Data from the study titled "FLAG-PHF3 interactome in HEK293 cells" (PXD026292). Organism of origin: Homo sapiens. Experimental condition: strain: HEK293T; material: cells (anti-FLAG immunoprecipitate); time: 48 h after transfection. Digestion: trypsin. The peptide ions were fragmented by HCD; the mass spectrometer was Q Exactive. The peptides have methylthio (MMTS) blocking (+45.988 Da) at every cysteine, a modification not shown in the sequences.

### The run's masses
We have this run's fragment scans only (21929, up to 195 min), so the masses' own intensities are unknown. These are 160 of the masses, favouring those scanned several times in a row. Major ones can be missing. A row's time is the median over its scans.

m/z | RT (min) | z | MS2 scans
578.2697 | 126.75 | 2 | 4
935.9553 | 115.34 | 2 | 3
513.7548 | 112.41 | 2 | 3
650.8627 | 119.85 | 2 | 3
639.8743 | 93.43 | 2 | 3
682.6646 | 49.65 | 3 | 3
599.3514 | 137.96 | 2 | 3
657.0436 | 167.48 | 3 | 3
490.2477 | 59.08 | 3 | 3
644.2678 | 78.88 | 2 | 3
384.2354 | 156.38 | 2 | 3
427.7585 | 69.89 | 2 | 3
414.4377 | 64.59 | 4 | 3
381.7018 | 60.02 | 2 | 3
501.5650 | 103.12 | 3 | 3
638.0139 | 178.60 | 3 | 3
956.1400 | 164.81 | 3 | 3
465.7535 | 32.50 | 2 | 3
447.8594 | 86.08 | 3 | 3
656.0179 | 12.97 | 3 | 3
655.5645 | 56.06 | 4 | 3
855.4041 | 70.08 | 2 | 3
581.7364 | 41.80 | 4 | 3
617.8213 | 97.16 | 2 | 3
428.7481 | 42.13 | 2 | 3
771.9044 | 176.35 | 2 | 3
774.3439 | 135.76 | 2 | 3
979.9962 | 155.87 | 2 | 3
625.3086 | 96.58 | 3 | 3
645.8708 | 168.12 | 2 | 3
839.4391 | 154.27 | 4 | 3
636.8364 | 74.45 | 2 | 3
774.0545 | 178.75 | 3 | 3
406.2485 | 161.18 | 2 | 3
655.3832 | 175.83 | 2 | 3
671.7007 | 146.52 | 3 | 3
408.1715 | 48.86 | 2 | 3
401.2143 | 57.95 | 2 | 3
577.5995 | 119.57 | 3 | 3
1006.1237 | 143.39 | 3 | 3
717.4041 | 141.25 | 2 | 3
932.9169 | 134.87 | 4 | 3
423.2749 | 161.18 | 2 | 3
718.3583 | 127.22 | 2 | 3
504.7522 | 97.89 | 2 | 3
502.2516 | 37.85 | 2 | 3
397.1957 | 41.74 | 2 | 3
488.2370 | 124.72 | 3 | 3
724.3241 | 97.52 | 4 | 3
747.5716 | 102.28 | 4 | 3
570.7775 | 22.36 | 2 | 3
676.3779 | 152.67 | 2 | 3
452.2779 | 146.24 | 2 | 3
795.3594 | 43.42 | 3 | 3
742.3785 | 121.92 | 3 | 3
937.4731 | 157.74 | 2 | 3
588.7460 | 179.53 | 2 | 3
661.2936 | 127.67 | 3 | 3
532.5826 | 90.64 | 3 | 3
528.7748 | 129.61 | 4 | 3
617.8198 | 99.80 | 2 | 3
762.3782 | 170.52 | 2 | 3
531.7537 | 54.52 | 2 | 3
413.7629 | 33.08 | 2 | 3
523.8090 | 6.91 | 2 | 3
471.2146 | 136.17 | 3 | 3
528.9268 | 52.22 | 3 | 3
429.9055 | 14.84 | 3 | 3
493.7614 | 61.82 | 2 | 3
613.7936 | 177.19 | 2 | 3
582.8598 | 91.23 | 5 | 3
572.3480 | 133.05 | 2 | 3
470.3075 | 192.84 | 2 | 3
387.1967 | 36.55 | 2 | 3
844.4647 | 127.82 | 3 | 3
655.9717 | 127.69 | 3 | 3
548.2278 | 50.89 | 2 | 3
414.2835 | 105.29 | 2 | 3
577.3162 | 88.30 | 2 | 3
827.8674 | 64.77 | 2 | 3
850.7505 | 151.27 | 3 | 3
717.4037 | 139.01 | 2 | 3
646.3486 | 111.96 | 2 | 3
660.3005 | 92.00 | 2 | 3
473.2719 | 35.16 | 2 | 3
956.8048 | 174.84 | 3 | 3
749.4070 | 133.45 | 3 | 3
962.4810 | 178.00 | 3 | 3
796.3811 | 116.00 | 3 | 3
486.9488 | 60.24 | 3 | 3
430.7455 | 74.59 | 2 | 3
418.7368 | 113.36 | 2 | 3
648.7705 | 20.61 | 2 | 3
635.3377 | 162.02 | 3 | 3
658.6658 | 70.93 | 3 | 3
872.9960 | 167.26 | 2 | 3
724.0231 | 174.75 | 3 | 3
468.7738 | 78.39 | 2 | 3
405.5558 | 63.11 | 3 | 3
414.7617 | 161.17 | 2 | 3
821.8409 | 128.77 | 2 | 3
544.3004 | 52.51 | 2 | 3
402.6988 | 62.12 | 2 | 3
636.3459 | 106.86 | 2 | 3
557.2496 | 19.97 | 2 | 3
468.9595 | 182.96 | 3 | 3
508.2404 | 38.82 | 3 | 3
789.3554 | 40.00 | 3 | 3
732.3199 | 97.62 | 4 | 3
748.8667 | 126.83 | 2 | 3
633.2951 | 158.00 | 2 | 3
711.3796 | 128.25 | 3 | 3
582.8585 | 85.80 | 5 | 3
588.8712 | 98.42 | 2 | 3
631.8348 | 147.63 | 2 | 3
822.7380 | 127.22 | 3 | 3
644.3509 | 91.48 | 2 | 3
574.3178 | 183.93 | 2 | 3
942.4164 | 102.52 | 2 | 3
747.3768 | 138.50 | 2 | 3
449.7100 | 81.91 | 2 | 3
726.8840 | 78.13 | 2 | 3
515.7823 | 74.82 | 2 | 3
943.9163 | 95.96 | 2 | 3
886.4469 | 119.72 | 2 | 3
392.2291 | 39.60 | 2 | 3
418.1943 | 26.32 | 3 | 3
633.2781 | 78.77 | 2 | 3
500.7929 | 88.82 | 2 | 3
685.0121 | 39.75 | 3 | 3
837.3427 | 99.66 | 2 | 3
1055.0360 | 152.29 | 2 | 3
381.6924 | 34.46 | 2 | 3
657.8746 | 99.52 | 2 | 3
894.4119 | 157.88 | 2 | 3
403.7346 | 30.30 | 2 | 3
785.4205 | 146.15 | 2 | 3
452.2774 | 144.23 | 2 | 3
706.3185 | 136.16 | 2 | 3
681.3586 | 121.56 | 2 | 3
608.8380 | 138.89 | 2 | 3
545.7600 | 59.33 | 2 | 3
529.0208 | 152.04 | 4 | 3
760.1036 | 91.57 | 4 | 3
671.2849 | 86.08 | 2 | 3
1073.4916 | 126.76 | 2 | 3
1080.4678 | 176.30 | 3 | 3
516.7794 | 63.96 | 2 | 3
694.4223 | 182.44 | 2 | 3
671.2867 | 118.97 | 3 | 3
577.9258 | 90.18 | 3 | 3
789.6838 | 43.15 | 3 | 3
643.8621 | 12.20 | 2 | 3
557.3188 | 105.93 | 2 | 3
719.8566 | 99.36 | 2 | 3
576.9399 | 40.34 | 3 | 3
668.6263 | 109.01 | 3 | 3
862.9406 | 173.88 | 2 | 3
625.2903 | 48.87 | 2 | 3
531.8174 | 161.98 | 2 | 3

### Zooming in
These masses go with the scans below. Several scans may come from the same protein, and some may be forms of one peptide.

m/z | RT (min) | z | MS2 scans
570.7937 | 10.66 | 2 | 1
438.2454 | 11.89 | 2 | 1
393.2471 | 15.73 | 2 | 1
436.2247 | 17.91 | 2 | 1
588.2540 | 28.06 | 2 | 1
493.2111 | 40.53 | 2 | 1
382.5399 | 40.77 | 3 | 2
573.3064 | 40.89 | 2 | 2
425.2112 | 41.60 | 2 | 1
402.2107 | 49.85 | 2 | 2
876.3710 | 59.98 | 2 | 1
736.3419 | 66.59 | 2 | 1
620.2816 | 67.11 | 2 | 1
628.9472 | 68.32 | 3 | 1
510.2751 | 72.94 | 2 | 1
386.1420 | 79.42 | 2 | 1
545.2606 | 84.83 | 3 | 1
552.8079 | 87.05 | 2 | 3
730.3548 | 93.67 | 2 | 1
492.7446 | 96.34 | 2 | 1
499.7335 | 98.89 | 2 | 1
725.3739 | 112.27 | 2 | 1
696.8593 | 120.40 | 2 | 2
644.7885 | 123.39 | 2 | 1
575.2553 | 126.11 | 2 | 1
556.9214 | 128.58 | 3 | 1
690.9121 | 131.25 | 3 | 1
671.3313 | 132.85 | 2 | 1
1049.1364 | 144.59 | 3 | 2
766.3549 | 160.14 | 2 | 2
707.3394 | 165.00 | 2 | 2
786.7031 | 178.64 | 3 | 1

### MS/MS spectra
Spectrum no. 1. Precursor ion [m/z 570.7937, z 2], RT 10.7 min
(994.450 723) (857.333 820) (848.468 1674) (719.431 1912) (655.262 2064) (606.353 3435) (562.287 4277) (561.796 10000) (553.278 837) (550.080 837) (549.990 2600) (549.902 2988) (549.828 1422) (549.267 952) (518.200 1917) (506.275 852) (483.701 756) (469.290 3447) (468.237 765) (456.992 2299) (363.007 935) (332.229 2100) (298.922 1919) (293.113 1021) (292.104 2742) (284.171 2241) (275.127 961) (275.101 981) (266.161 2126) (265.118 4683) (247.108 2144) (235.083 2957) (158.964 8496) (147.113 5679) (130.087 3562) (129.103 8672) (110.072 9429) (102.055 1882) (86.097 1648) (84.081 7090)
Fragment matches:
y1 +K 147.11
y3 +GK 332.23
y4 +H 469.29
y5 +H 606.35
y6 +I 719.43
y7 +E 848.47
y8++ +Y 506.28
b2 +EY 293.11
y1-H2O 129.10
y1-NH3 130.09
b2-H2O 275.10
a1 102.06
a2 265.12
parent-H2O++ 561.80
parent-NH3++ 562.29
int(HH) 275.13
immonium K-NH3 84.08
immonium L/I 86.10
immonium H 110.07
Possible sequences:
1) EYEIHHGKK (99%)
Source protein: DnaJ homolog subfamily C member 10 (DNAJC10, Q8IXB1)

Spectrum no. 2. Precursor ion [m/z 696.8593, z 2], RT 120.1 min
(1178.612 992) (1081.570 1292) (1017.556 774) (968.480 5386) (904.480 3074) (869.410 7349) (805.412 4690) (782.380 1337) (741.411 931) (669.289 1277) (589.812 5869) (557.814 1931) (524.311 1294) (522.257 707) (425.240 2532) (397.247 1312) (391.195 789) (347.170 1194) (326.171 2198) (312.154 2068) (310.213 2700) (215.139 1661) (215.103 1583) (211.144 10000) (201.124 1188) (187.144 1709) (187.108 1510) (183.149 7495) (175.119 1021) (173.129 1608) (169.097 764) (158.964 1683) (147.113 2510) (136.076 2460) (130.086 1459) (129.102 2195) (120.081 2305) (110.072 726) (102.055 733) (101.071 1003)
Fragment matches:
y1 +K 147.11
y4 +M(+15.99)VE 522.26
y5 +M(+15.99) 669.29
y6 +L 782.38
y7 +S 869.41
y8 +V 968.48
y9 +L 1081.57
y10 +P 1178.61
y10++ 589.81
b2 +VD 215.10
b3 +P 312.15
b4 +L 425.24
b5 +V 524.31
y1-H2O 129.10
y1-NH3 130.09
y7-CH4SO 805.41
y8-CH4SO 904.48
y10-CH4SO++ 557.81
a2 187.11
a4 397.25
int(PLV) 310.21
int(DPL) 326.17
immonium E 102.06
Possible sequences:
1) VDPLVSLM(+15.99)M(+15.99)VEK (99%)
Source protein: 26S proteasome regulatory subunit 8 (PSMC5, P62195)

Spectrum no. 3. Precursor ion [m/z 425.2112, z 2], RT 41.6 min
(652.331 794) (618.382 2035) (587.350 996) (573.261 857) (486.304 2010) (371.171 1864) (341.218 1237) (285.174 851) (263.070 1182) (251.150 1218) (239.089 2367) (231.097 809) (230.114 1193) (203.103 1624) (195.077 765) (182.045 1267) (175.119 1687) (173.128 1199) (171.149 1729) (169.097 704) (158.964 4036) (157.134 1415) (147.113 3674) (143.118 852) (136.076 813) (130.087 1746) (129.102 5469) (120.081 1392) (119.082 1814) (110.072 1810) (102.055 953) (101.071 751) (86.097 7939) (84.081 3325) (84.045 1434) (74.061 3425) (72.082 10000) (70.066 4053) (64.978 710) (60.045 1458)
Fragment matches:
y1 +R 175.12
y4 +PTI 486.30
y5 +T 587.35
b2 +DM(+15.99) 263.07
y5-H2O++ 285.17
immonium P 70.07
immonium T 74.06
immonium L/I 86.10
Possible sequences:
1) DM(+15.99)TPTIR (95%)
Source protein: Receptor-binding cancer antigen expressed on SiSo cells (EBAG9, O00559)

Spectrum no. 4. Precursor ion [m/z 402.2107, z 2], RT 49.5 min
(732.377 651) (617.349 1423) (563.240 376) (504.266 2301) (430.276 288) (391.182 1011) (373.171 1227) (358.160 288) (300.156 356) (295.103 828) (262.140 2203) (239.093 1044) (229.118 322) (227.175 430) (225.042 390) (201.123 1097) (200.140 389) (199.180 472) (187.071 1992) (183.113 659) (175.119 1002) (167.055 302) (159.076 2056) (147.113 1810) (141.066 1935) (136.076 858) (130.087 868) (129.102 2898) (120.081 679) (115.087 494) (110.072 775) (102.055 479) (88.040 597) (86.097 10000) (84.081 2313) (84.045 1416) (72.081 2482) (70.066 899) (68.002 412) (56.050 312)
Fragment matches:
y1 +K 147.11
y2 +D 262.14
y3 +E 391.18
y4 +L 504.27
y5 +I 617.35
y6 +D 732.38
b2 +AD 187.07
b3 +I 300.16
y1-H2O 129.10
y1-NH3 130.09
y3-H2O 373.17
a2 159.08
int(IL-CO) 199.18
int(DI-CO) 201.12
int(IL) 227.18
int(DI) 229.12
int(LED) 358.16
immonium E-H2O 84.05
immonium K-NH3 84.08
immonium L/I 86.10
immonium D 88.04
immonium E 102.06
Possible sequences:
1) ADILEDK (99%)
Source protein: Heterogeneous nuclear ribonucleoprotein M (HNRNPM, P52272)

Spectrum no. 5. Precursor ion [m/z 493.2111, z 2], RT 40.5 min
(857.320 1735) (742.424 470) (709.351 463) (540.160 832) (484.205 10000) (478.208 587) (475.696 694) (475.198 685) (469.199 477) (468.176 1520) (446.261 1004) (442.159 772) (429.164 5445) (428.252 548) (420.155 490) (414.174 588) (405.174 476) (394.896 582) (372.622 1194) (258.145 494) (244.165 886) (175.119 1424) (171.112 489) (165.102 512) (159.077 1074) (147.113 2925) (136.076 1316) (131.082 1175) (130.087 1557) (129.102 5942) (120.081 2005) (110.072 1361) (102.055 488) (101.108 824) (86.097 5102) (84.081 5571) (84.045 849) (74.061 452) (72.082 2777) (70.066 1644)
Fragment matches:
y1 +K 147.11
y4 +EGL 446.26
y7++ +VED(+37.95) 414.17
b2 +SA 159.08
b3 +V 258.15
b5 +ED(+37.95) 540.16
y1-H2O 129.10
y1-NH3 130.09
y4-H2O 428.25
y7-H2O++ 405.17
a2 131.08
parent-H2O++ 484.21
int(AV) 171.11
immonium V 72.08
immonium E-H2O 84.05
immonium K-NH3 84.08
immonium L/I 86.10
immonium K 101.11
immonium E 102.06
Possible sequences:
1) SAVEDEGLK + a calcium ion in place of two protons (+37.947 Da) (site open) (90%)
Source protein: Heat shock 70 kDa protein 1A (HSPA1A, P0DMV8)

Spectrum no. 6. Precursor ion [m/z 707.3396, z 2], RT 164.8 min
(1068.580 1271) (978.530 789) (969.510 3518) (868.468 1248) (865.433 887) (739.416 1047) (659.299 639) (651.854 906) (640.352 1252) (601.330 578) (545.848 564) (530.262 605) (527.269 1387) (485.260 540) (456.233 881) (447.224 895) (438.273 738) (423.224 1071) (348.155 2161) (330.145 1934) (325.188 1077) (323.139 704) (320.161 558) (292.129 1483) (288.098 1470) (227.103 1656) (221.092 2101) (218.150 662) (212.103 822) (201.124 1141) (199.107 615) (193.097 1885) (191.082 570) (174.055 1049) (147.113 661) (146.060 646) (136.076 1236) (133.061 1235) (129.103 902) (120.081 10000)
Fragment matches: none
Possible sequences: no confident match

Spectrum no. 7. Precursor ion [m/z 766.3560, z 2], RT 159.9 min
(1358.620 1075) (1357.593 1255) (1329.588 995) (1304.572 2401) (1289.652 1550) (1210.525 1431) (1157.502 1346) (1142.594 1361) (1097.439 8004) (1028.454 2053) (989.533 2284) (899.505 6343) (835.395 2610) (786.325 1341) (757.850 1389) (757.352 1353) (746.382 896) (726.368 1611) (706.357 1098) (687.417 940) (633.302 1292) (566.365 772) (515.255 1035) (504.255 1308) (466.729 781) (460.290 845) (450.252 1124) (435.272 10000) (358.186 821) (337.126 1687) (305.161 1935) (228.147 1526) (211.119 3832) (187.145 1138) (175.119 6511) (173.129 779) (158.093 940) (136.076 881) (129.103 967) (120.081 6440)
Fragment matches:
y1 +R 175.12
y3 +LF 435.27
y6 +CSD 786.33
y8 +EL 1028.45
y9 +E 1157.50
y10 +F 1304.57
b2 +AR 228.15
b4 +FE 504.26
b5 +E 633.30
b6 +L 746.38
b9 +CSD 1097.44
b10 +L 1210.53
b11 +F 1357.59
y1-NH3 158.09
y2-NH3 305.16
b2-NH3 211.12
b3-NH3 358.19
parent-H2O++ 757.35
parent-NH3++ 757.85
immonium F 120.08
Possible sequences:
1) ARFEELCSDLFR (99%)
Source protein: Heat shock 70 kDa protein 1A (HSPA1A, P0DMV8) (or a close relative)

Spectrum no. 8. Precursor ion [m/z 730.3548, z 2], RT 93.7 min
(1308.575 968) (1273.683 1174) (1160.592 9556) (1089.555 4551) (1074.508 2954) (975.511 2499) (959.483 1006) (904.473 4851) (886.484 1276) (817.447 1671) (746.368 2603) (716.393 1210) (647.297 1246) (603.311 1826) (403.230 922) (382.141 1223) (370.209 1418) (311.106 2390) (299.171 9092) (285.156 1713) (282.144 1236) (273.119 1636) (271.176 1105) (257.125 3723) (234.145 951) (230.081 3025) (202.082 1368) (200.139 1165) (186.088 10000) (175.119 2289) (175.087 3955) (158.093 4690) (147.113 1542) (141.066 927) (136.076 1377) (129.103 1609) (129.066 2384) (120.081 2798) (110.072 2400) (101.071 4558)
Fragment matches:
y1 +R 175.12
y5 647.30
y6 +V 746.37
y8 +NV 959.48
y9 +D 1074.51
b3 +ASN 273.12
y1-NH3 158.09
b2-H2O 141.07
Possible sequences:
1) ASNIDNVVLDEDR (99%)
Source protein: Transcription elongation factor SPT5 (SUPT5H, O00267)

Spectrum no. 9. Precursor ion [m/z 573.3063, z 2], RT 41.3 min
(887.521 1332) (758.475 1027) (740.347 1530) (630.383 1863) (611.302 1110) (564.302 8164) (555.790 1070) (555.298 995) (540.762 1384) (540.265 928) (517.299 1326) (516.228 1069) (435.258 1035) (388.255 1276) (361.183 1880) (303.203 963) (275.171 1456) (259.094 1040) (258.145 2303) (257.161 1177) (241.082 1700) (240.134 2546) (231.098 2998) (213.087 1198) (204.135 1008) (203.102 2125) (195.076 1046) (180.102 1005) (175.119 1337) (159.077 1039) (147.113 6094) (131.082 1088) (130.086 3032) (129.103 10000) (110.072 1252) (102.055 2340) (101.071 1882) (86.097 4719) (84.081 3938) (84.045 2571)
Fragment matches:
y1 +K 147.11
y2 +Q 275.17
y3 +L 388.26
y4 +E 517.30
y5 +L 630.38
y6 +K 758.48
y7 +E 887.52
b2 +EE 259.09
b4 +EK 516.23
y1-H2O 129.10
y1-NH3 130.09
y2-H2O 257.16
y2-NH3 258.15
y7-H2O++ 435.26
b2-H2O 241.08
b5-H2O 611.30
b6-H2O 740.35
a1 102.06
a2 231.10
parent-H2O++ 564.30
immonium E-H2O 84.05
immonium K-NH3 84.08
immonium L/I 86.10
immonium Q 101.07
Possible sequences:
1) EEEKLELQK (99%)
Source protein: U5 small nuclear ribonucleoprotein 200 kDa helicase (SNRNP200, O75643)

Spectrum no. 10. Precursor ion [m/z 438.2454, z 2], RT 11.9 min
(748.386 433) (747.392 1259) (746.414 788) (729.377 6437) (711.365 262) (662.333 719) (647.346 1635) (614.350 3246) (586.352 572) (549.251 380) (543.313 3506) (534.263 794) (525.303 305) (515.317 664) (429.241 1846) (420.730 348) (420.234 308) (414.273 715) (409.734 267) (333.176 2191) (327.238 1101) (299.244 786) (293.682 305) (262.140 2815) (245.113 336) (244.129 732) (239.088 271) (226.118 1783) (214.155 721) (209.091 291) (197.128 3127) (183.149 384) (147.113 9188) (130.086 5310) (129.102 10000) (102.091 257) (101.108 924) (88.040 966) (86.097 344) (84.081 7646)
Fragment matches:
y1 +K 147.11
y2 +D 262.14
y3 +A 333.18
y5 +SE 549.25
y6 +I 662.33
y7++ +K(+28.03) 409.73
b2 +GK(+28.03) 214.16
b3 +I 327.24
b4 +S 414.27
b5 +E 543.31
b6 +A 614.35
b7 +D 729.38
y1-H2O 129.10
y1-NH3 130.09
y2-H2O 244.13
y2-NH3 245.11
b2-NH3 197.13
b5-H2O 525.30
b7-H2O 711.37
a3 299.24
a5 515.32
a6 586.35
parent-H2O++ 429.24
immonium K-NH3 84.08
immonium L/I 86.10
immonium D 88.04
immonium K 101.11
Possible sequences:
1) GK(+28.03)ISEADK (90%)
Source protein: Heat shock 70 kDa protein 1A (HSPA1A, P0DMV8)

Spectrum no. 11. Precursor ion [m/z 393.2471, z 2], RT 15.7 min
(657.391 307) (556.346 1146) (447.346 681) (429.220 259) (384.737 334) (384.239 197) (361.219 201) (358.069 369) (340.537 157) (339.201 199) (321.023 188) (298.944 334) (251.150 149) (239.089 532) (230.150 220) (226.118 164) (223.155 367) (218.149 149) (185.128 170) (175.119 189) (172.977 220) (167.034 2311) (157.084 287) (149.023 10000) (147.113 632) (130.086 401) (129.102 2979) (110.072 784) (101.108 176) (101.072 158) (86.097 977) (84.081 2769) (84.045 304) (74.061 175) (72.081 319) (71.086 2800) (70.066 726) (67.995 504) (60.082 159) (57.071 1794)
Fragment matches:
y1 +K 147.11
y2 +A 218.15
y5 +PQL 556.35
y6 +T 657.39
b2 +KT 230.15
y1-H2O 129.10
y1-NH3 130.09
a1 101.11
parent-H2O++ 384.24
parent-NH3++ 384.74
immonium P 70.07
immonium T 74.06
immonium Q-NH3 84.05
immonium K-NH3 84.08
immonium L/I 86.10
immonium Q 101.07
Possible sequences:
1) KTPQLAK (95%)
Source protein: HAUS augmin-like complex subunit 8 (HAUS8, Q9BT25)

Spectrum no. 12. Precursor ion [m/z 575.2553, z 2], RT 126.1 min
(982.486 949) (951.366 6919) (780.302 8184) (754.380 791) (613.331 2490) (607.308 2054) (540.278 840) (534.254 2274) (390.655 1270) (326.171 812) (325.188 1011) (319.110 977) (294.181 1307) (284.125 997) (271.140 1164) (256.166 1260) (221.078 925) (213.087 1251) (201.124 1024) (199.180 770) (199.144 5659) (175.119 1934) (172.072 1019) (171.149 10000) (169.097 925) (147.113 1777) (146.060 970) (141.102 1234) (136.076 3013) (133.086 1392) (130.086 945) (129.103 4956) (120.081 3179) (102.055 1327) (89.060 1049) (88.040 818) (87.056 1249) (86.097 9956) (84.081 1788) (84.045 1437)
Fragment matches:
y1 +R 175.12
y4 +PIC 534.25
y6 +PC 780.30
y6++ 390.66
y8 +GN 951.37
b2 +VV 199.14
b3 +G 256.17
a2 171.15
int(GN) 172.07
int(VGN) 271.14
immonium L/I 86.10
immonium N 87.06
Possible sequences:
1) VVGNPCPICR (99%)
Source protein: Small ribosomal subunit protein mS40 (MRPS18B, Q9Y676)

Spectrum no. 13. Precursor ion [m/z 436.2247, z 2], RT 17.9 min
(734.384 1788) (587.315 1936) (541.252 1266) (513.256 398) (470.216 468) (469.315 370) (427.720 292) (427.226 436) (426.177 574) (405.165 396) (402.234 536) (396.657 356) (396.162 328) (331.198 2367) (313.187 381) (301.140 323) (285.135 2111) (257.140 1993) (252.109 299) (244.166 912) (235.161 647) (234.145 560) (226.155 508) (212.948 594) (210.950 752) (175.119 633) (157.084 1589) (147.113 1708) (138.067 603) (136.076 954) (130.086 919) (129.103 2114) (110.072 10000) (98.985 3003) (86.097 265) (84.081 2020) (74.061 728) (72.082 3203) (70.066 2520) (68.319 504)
Fragment matches:
y1 +K 147.11
y2 +S 234.15
y3 +P 331.20
y4 +A 402.23
y6 +GQ 587.32
y7 +F 734.38
b2 +HF 285.14
b4 +GQ 470.22
b5 +A 541.25
y1-H2O 129.10
y1-NH3 130.09
y3-H2O 313.19
a2 257.14
a5 513.26
immonium P 70.07
immonium K-NH3 84.08
immonium H 110.07
Possible sequences:
1) HFGQAPSK (99%)
Source protein: Regulation of nuclear pre-mRNA domain-containing protein 2 (RPRD2, Q5VT52)

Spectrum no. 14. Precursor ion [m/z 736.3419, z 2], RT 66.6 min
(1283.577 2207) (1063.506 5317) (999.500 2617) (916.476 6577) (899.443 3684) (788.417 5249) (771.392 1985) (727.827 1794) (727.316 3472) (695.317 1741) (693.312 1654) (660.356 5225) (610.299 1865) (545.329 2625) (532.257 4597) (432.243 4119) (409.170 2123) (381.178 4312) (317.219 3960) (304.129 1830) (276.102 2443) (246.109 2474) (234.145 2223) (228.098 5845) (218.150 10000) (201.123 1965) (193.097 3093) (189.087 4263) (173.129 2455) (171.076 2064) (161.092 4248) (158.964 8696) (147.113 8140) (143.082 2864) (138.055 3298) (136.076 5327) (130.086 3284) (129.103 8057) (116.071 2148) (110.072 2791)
Fragment matches:
y1 +K 147.11
y2 +A 218.15
y3 +V 317.22
y4 +D 432.24
y5 +L 545.33
y6 +D 660.36
y7 +Q 788.42
y8 +Q 916.48
y9 +M(+15.99) 1063.51
y9++ 532.26
y11 +GY 1283.58
b2 +ST 189.09
b3 +G 246.11
b4 +Y 409.17
y1-H2O 129.10
y1-NH3 130.09
y2-NH3 201.12
y7-NH3 771.39
y8-NH3 899.44
b2-H2O 171.08
b3-H2O 228.10
a2 161.09
a4 381.18
parent-NH3++ 727.83
int(M(+15.99)Q) 276.10
immonium Y 136.08
Possible sequences:
1) STGYM(+15.99)QQDLDVAK (99%)
Source protein: Tetratricopeptide repeat protein 28 (TTC28, Q96AY4)

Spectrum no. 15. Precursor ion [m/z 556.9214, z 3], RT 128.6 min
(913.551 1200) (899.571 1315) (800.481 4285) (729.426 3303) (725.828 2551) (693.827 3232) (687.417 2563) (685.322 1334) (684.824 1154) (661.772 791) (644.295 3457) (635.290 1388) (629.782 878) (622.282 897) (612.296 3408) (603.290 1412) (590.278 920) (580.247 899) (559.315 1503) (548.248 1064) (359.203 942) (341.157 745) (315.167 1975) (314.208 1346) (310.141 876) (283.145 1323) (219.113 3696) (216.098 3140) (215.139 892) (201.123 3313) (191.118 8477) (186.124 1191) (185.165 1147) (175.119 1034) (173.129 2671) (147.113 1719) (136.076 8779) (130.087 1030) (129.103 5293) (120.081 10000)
Fragment matches:
y1 +K 147.11
y11++ 644.30
y12++ +Y 725.83
b2 +AF 219.11
y1-H2O 129.10
y1-NH3 130.09
y11-CH4SO++ 612.30
y11-H2O++ 635.29
y12-CH4SO++ 693.83
a2 191.12
int(IS-CO) 173.13
int(IS) 201.12
int(LT) 215.14
int(VLT) 314.21
immonium F 120.08
immonium Y 136.08
Possible sequences:
1) AFYPEEISSM(+15.99)VLTK with a calcium ion in place of two protons (+37.947 Da); the site is not settled (40%)
Source protein: Heat shock 70 kDa protein 1A (HSPA1A, P0DMV8) (or a close relative), if the peptide is right

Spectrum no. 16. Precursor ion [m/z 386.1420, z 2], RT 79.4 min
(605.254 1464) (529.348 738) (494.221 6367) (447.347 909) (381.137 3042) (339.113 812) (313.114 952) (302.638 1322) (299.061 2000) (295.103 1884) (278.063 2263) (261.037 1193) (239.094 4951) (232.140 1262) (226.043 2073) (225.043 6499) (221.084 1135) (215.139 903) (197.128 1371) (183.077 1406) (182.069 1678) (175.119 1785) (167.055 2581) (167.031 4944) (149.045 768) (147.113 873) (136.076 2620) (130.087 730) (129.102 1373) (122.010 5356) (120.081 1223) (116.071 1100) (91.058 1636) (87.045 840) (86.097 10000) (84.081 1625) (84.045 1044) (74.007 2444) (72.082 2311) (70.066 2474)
Fragment matches:
y1 +R 175.12
y4 +CGI 494.22
b3 +CAG 278.06
y6-NH3 605.25
a1 122.01
immonium L/I 86.10
Possible sequences:
1) CAGCGIR (60%)
Source protein: Run domain Beclin-1-interacting and cysteine-rich domain-containing protein (RUBCN, Q92622), if the peptide is right

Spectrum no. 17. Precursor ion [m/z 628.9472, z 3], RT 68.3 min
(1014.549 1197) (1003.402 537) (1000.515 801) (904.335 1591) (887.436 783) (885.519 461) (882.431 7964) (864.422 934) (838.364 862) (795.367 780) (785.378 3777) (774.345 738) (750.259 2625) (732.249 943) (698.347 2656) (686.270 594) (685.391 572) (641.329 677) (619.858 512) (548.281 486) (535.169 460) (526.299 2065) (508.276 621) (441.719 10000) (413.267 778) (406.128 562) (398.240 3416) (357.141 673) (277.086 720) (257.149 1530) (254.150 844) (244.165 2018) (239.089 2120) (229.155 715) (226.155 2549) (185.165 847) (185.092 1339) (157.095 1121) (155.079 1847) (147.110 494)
Fragment matches:
y1 +K 147.11
y2 +P 244.17
y4 +PG 398.24
y6 +GA 526.30
y7 +N(+0.98) 641.33
y8 +G 698.35
y9 +S 785.38
y10 +P 882.43
y10++ 441.72
b2 +M(+15.99)E 277.09
b3 +E 406.13
b4 +E 535.17
b7 +SGA 750.26
b9 +PG 904.34
b10 +V 1003.40
y2-H2O 226.16
y10-H2O 864.42
b7-H2O 732.25
int(PS) 185.09
int(PGV) 254.15
int(PSGN(+0.98)) 357.14
Possible sequences:
1) M(+15.99)EEESGAPGVPSGN(+0.98)GAPGPK (99%)
Source protein: Heterogeneous nuclear ribonucleoprotein M (HNRNPM, P52272)

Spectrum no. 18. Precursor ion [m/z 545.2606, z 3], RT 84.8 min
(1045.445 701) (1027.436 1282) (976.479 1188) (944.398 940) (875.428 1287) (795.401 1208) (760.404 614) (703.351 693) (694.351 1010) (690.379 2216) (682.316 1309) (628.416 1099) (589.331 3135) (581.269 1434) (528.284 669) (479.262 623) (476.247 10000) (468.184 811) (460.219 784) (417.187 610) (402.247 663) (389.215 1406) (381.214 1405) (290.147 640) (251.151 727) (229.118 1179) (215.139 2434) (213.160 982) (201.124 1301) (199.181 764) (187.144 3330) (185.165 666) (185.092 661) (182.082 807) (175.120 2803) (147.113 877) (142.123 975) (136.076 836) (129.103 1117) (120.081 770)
Fragment matches:
y1 +R 175.12
y2 +D 290.15
y3 +V 389.22
y4 +S 476.25
y5 +I 589.33
y6 +T 690.38
b2 +VE 229.12
b4 +LH 479.26
b8 944.40
b9 +T 1045.45
b9-H2O 1027.44
a2 201.12
int(TI-CO) 187.14
int(TI) 215.14
int(LH) 251.15
Possible sequences:
1) VELHSTCQTISVDR (99%)
Source protein: Transcription elongation factor SPT5 (SUPT5H, O00267)

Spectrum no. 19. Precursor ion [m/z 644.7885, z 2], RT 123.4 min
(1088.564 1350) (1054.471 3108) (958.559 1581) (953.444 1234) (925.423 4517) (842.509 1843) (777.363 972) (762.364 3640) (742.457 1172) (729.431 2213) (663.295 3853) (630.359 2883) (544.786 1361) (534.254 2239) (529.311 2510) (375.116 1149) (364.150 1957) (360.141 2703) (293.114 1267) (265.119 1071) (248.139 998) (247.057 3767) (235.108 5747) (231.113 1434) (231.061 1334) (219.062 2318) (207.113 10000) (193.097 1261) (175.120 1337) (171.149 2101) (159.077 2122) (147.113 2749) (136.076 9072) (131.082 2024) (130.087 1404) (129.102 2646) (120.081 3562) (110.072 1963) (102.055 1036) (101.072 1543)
Fragment matches:
y1 +R 175.12
y4 +CPI 534.25
y5 +E 663.30
y6 +V 762.36
y7 +Y 925.42
y8 +E 1054.47
b2 +AY 235.11
b3 +E 364.15
a2 207.11
int(CP-CO) 219.06
int(CP) 247.06
int(YE-CO) 265.12
int(YE) 293.11
int(CPI) 360.14
immonium E 102.06
immonium Y 136.08
Possible sequences:
1) AYEYVECPIR (99%)
Source protein: Holocytochrome c-type synthase (HCCS, P53701)

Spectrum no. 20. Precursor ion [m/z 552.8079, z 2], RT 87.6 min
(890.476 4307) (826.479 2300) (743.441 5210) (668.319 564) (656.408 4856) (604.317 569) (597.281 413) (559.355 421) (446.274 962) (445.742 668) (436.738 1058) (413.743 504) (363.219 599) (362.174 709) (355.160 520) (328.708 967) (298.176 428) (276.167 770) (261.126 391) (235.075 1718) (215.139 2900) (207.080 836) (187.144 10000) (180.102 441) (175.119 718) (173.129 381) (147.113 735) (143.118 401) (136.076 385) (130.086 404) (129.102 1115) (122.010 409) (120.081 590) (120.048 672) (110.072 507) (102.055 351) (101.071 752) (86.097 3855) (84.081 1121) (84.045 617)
Fragment matches: none
Possible sequences: no confident match

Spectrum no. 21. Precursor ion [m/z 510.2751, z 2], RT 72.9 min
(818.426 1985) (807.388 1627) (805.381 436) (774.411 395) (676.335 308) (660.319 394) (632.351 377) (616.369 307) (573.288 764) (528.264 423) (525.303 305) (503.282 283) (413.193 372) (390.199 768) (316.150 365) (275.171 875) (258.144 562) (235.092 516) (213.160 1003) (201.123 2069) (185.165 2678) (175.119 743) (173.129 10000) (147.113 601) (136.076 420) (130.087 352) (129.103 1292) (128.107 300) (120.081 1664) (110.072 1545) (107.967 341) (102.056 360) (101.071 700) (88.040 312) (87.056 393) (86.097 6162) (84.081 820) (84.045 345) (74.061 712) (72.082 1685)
Fragment matches:
y1 +K 147.11
y2 +Q 275.17
y3 +D 390.20
y4 +I 503.28
y5 +L 616.37
y7 +SD 818.43
b2 +TV 201.12
y1-H2O 129.10
y1-NH3 130.09
y2-NH3 258.14
a1 74.06
a2 173.13
int(SDL) 316.15
immonium V 72.08
immonium Q-NH3 84.05
immonium K-NH3 84.08
immonium L/I 86.10
immonium D 88.04
immonium Q 101.07
Possible sequences:
1) TVSDLIDQK via the M+1 peak (90%)
Source protein: Eukaryotic translation initiation factor 3 subunit L (EIF3L, Q9Y262)

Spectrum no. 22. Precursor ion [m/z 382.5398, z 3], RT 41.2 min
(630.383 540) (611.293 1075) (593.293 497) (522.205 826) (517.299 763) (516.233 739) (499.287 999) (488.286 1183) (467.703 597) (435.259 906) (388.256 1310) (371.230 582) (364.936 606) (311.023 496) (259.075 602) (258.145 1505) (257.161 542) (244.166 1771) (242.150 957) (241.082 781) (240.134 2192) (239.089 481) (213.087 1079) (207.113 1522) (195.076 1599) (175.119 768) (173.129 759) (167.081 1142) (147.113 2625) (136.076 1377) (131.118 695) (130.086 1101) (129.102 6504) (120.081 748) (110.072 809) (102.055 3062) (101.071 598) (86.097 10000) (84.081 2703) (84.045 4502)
Same neutral mass as scan 9, at another charge and at about the same time. Recurring here: scan 9's b4, y1, y3, y4 and y5.
Fragment matches:
y1 +K 147.11
y3 +LQ 388.26
y4 +E 517.30
y5 +L 630.38
b4 516.23
y1-H2O 129.10
y1-NH3 130.09
y2-H2O 257.16
y2-NH3 258.15
y3-NH3 371.23
y4-H2O 499.29
y7-H2O++ 435.26
b2-H2O 241.08
a1 102.06
int(LQ) 242.15
immonium E-H2O 84.05
immonium K-NH3 84.08
immonium L/I 86.10
immonium Q 101.07
Possible sequences:
1) EEEKLELQK (99%)
Source protein: U5 small nuclear ribonucleoprotein 200 kDa helicase (SNRNP200, O75643)

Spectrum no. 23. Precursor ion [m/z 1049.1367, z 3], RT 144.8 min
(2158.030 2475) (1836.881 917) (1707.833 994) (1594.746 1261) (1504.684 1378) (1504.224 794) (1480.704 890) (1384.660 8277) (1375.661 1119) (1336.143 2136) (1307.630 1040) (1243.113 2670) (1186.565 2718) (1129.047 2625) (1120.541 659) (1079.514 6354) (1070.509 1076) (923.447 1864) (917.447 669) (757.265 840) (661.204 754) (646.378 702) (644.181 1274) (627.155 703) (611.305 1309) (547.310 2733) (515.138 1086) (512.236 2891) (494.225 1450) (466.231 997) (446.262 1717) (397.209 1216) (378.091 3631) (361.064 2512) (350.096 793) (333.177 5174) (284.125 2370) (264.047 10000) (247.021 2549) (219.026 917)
Fragment matches: none
Possible sequences: unassigned

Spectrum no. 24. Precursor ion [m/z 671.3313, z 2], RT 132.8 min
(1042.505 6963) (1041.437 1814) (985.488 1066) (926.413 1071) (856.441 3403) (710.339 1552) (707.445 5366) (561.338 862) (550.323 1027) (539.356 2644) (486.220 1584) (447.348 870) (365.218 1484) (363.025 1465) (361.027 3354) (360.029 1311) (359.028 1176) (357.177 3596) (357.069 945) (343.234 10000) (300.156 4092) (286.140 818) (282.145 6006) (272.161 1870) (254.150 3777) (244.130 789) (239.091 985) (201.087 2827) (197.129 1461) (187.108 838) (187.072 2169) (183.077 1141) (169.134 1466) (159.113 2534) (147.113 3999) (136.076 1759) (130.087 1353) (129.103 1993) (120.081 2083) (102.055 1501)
Fragment matches:
y1 +K 147.11
y3 +PV 343.23
y5 +PV 539.36
y7 +PA 707.45
y8 +C 856.44
y9 +E 985.49
y10 +G 1042.51
b2 +(+42.01)-AS 201.09
b3 +V 300.16
b4 +G 357.18
b5 +E 486.22
y1-H2O 129.10
y1-NH3 130.09
b2-H2O 183.08
b3-H2O 282.15
a3 272.16
int(SV-CO) 159.11
int(PV-CO) 169.13
int(SV) 187.11
int(PV) 197.13
int(SVG) 244.13
int(VGE) 286.14
int(PAPV) 365.22
immonium E 102.06
Possible sequences:
1) (+42.01)-ASVGECPAPVPVK (99%)
Source protein: ATP synthase F(0) complex subunit f, mitochondrial (ATP5MF, P56134)
Apparently also in the isolation window: EGIDSECGPFIK (2+, m/z 670.80): b2 187.07, y5 561.34, y6 710.34, y8 926.41, y9 1041.44

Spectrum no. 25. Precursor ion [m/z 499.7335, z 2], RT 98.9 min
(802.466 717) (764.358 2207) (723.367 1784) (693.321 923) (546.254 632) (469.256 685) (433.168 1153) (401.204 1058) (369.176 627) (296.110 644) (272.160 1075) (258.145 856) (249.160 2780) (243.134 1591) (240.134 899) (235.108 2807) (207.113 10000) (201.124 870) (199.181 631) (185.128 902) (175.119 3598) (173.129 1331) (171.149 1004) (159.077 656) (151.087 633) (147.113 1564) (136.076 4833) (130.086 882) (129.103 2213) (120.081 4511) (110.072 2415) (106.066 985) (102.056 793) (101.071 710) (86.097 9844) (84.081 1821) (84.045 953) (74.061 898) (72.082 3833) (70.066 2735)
Fragment matches:
y1 +K 147.11
y2 +C 296.11
y3 +H 433.17
y4 +L 546.25
y5 +F 693.32
y6 +A 764.36
b2 +SF 235.11
y1-H2O 129.10
y1-NH3 130.09
a2 207.11
int(AFLH) 469.26
immonium K-NH3 84.08
immonium L/I 86.10
immonium H 110.07
immonium F 120.08
Possible sequences:
1) SFAFLHCK (99%)
Source protein: Transcription elongation factor SPT5 (SUPT5H, O00267)

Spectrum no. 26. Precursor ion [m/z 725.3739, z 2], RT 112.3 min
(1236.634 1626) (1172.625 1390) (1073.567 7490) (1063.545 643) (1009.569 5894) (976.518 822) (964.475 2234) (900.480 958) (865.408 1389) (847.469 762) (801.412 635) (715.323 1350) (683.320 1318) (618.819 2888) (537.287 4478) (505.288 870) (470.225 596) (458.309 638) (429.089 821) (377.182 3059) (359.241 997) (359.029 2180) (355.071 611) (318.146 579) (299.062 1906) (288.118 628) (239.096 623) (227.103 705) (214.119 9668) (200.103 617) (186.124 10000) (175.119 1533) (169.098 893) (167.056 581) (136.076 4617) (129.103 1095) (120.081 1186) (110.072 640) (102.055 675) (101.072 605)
Fragment matches:
y1 +R 175.12
y3 +AL 359.24
y4 +V 458.31
y7 +EM(+15.99)I 847.47
y8 +E 976.52
y9 +P 1073.57
y9++ 537.29
y10 +Y 1236.63
y10++ 618.82
b2 +NV 214.12
b3 +Y 377.18
y9-CH4SO 1009.57
y9-CH4SO++ 505.29
y10-CH4SO 1172.63
a2 186.12
int(PE) 227.10
immonium E 102.06
immonium Y 136.08
Possible sequences:
1) NVYPEEM(+15.99)IVALR (99%)
Source protein: Regulation of nuclear pre-mRNA domain-containing protein 2 (RPRD2, Q5VT52)

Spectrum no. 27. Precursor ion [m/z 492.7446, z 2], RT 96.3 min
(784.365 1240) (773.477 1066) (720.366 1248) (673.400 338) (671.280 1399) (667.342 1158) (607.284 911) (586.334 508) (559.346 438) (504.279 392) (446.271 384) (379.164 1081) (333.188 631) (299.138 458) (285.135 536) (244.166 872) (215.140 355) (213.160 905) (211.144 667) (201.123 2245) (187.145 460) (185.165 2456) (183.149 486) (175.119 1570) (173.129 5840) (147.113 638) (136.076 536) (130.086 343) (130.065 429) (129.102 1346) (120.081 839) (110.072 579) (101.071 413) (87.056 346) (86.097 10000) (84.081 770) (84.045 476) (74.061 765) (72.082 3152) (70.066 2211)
Fragment matches:
y1 +R 175.12
y5 671.28
y6 +I 784.37
b2 +SI 201.12
y5-CH4SO 607.28
y6-CH4SO 720.37
a2 173.13
immonium L/I 86.10
immonium F 120.08
Possible sequences:
1) SIISM(+15.99)FDR (90%)
Source protein: Programmed cell death protein 6 (PDCD6, O75340)

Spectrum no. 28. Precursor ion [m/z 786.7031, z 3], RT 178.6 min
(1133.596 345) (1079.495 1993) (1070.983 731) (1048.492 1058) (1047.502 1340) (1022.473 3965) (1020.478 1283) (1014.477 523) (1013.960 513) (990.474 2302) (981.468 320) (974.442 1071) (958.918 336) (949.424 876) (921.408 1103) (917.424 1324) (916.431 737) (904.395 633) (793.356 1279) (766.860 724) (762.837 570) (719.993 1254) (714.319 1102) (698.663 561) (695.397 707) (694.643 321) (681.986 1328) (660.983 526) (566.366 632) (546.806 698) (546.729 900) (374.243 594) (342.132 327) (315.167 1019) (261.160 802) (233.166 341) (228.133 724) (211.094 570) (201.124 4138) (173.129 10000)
Fragment matches: none
Possible sequences: not identified

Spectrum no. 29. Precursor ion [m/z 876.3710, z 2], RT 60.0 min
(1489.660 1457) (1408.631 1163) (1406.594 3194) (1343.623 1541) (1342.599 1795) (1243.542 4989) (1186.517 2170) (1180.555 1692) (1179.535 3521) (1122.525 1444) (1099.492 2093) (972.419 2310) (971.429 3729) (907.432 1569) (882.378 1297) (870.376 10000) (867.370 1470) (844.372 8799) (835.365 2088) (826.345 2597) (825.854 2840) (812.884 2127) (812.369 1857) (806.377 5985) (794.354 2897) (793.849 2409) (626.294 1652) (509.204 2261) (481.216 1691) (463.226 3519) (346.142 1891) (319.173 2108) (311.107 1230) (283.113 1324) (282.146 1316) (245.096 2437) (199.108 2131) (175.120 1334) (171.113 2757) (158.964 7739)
Fragment matches:
y1 +R 175.12
y3 +GS 319.17
y5 +GS 463.23
y6 +Y 626.29
y8 +PM(+15.99) 870.38
y9 +T 971.43
y10 +Q 1099.49
y11 +S 1186.52
y12 +G 1243.54
y13 +Y 1406.59
y15++ +PM(+15.99) 825.85
b2 +TP 199.11
b3 +M(+15.99) 346.14
b4 +Y 509.20
b8 882.38
y8-CH4SO 806.38
y9-CH4SO 907.43
y11-CH4SO 1122.53
y12-CH4SO 1179.54
y13-CH4SO 1342.60
y15-CH4SO++ 793.85
b3-CH4SO 282.15
a2 171.11
a4 481.22
parent-CH4SO++ 844.37
parent-H2O++ 867.37
int(PM(+15.99)) 245.10
int(M(+15.99)Y-CO) 283.11
int(M(+15.99)Y) 311.11
y15-CH4SO++ isotope 794.35
Possible sequences:
1) TPM(+15.99)YGSQTPM(+15.99)YGSGSR (99%)
Source protein: Transcription elongation factor SPT5 (SUPT5H, O00267)

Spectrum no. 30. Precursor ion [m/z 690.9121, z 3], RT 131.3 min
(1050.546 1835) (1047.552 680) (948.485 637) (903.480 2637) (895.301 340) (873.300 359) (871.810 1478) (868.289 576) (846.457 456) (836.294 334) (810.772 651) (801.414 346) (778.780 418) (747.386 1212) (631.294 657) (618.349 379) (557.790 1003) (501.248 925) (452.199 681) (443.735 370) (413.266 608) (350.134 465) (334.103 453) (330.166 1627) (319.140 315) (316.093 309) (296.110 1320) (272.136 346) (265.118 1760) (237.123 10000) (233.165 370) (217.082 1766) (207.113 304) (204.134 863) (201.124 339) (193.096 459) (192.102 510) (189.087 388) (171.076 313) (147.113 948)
Fragment matches:
y1 +K 147.11
y2 +C 296.11
y4 +GV 452.20
y13++ 810.77
y14++ +D 868.29
b2 +TY 265.12
y13-CH4SO++ 778.78
y14-CH4SO++ 836.29
y15-NH3++ 895.30
a2 237.12
int(ES-CO) 189.09
int(ES) 217.08
int(YAD) 350.13
Possible sequences:
1) TYADYESVNECM(+15.99)EGVCK with a sodium ion in place of a proton (+21.982 Da); the site is not settled (40%)
Source protein: Enhancer of rudimentary homolog (ERH, P84090), if the peptide is right

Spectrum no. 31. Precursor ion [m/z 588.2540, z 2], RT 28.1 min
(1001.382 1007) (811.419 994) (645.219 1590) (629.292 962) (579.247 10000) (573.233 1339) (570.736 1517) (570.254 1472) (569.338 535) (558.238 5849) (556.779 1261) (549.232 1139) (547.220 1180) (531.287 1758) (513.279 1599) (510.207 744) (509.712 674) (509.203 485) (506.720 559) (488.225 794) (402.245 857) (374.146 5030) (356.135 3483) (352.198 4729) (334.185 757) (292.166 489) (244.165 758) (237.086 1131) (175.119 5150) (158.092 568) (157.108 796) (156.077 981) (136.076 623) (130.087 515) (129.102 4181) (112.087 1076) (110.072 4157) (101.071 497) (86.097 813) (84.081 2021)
Fragment matches:
y1 +R 175.12
y3 +VQ 402.25
y4 +E 531.29
y8++ 506.72
b2 +YK 292.17
b5 +AE(+37.95)D 645.22
b8 +EVQ 1001.38
y1-H2O 157.11
y1-NH3 158.09
y4-H2O 513.28
y5-NH3 629.29
parent-H2O++ 579.25
immonium K-NH3 84.08
immonium Q 101.07
immonium R-NH3 112.09
immonium Y 136.08
Possible sequences:
1) YKAEDEVQR with a calcium ion in place of two protons (+37.947 Da) (unlocalised) (90%)
Source protein: Heat shock 70 kDa protein 1A (HSPA1A, P0DMV8) (or a close relative)

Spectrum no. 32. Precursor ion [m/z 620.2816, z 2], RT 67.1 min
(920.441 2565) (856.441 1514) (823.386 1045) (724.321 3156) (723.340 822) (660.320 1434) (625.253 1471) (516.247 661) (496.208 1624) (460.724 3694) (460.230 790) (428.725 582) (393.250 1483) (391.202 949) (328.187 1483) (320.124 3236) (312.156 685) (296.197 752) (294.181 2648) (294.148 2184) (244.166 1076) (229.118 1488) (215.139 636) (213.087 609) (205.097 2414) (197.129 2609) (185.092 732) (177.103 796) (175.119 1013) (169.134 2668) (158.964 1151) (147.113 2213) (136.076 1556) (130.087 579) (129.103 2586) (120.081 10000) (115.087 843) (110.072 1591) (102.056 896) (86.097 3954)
Fragment matches:
y1 +K 147.11
y2 +M(+15.99) 294.15
y4 +SD 496.21
y5 +Q(+0.98) 625.25
y6 +V 724.32
y7 +V 823.39
y8 +P 920.44
y8++ 460.72
b2 +FG 205.10
b3 +D 320.12
b5 +PV 516.25
y1-H2O 129.10
y1-NH3 130.09
y6-CH4SO 660.32
y8-CH4SO 856.44
y8-CH4SO++ 428.73
a2 177.10
int(PV-CO) 169.13
int(DP-CO) 185.09
int(PV) 197.13
int(DP) 213.09
int(VQ(+0.98)) 229.12
int(PVV) 296.20
int(DPV) 312.16
int(VVQ(+0.98)) 328.19
immonium F 120.08
Possible sequences:
1) FGDPVVQ(+0.98)SDM(+15.99)K (99%)
Source protein: Heat shock 70 kDa protein 1A (HSPA1A, P0DMV8)

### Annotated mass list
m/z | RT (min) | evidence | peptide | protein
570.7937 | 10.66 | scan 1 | EYEIHHGKK | DNAJC10
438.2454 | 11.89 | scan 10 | GK(+28.03)ISEADK | HSPA1A
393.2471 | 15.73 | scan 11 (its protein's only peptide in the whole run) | KTPQLAK | HAUS8 (rests on one peptide)
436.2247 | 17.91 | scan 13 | HFGQAPSK | RPRD2
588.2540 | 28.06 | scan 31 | YKAEDEVQR + a calcium ion in place of two protons (+37.947 Da) (site open) | HSPA1A (or a close relative)
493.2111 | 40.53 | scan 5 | SAVEDEGLK and a calcium ion in place of two protons (+37.947 Da), position not fixed by the fragments | HSPA1A
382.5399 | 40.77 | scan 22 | EEEKLELQK | SNRNP200
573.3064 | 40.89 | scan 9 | EEEKLELQK | SNRNP200
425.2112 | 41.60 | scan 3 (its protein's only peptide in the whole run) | DM(+15.99)TPTIR | EBAG9 (rests on one peptide)
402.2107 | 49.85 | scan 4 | ADILEDK | HNRNPM
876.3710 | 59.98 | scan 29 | TPM(+15.99)YGSQTPM(+15.99)YGSGSR | SUPT5H
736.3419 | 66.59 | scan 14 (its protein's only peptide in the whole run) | STGYM(+15.99)QQDLDVAK | TTC28 (rests on one peptide)
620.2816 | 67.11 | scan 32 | FGDPVVQ(+0.98)SDM(+15.99)K | HSPA1A
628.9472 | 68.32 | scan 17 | M(+15.99)EEESGAPGVPSGN(+0.98)GAPGPK | HNRNPM
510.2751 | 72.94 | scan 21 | TVSDLIDQK via the M+1 peak | EIF3L
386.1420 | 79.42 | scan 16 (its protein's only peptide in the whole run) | CAGCGIR (uncertain) | RUBCN, if the peptide is right (rests on one peptide)
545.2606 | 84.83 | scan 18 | VELHSTCQTISVDR | SUPT5H
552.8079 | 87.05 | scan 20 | unassigned | -
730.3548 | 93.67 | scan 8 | ASNIDNVVLDEDR | SUPT5H
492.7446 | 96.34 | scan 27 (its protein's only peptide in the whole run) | SIISM(+15.99)FDR | PDCD6 (rests on one peptide)
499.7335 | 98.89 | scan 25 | SFAFLHCK | SUPT5H
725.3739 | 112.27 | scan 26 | NVYPEEM(+15.99)IVALR | RPRD2
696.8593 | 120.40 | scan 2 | VDPLVSLM(+15.99)M(+15.99)VEK | PSMC5
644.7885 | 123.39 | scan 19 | AYEYVECPIR | HCCS
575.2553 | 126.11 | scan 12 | VVGNPCPICR | MRPS18B
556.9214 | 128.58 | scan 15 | AFYPEEISSM(+15.99)VLTK and a calcium ion in place of two protons (+37.947 Da), position not fixed by the fragments (only a guess) | HSPA1A (or a close relative), if the peptide is right
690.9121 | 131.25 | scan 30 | TYADYESVNECM(+15.99)EGVCK + a sodium ion in place of a proton (+21.982 Da) (site open) (only a guess) | ERH, if the peptide is right
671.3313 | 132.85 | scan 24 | (+42.01)-ASVGECPAPVPVK | ATP5MF
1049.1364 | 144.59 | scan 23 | unassigned | -
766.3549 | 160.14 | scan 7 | ARFEELCSDLFR | HSPA1A (or a close relative)
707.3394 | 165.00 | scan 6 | unassigned | -
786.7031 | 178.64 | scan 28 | unassigned | -

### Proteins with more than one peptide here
- Scans 4 and 17: 2 peptides of Heterogeneous nuclear ribonucleoprotein M (HNRNPM, P52272). These scans cover residues 18-37 and 233-239 of its 730 residues.
- Scans 5, 7, 10, 31 and 32: 5 peptides of Heat shock 70 kDa protein 1A (HSPA1A, P0DMV8). These scans cover residues 78-88, 300-311, 525-533 and 551-567 of its 641 residues. 2 of the peptides could also come from a close relative. Scan 15 may belong here too.
- Scans 8, 18, 25 and 29: 4 peptides of Transcription elongation factor SPT5 (SUPT5H, O00267). These scans cover residues 107-119, 620-627, 734-747 and 768-783 of its 1087 residues.
- Scans 13 and 26: 2 peptides of Regulation of nuclear pre-mRNA domain-containing protein 2 (RPRD2, Q5VT52). These scans cover residues 131-142 and 1025-1032 of its 1461 residues.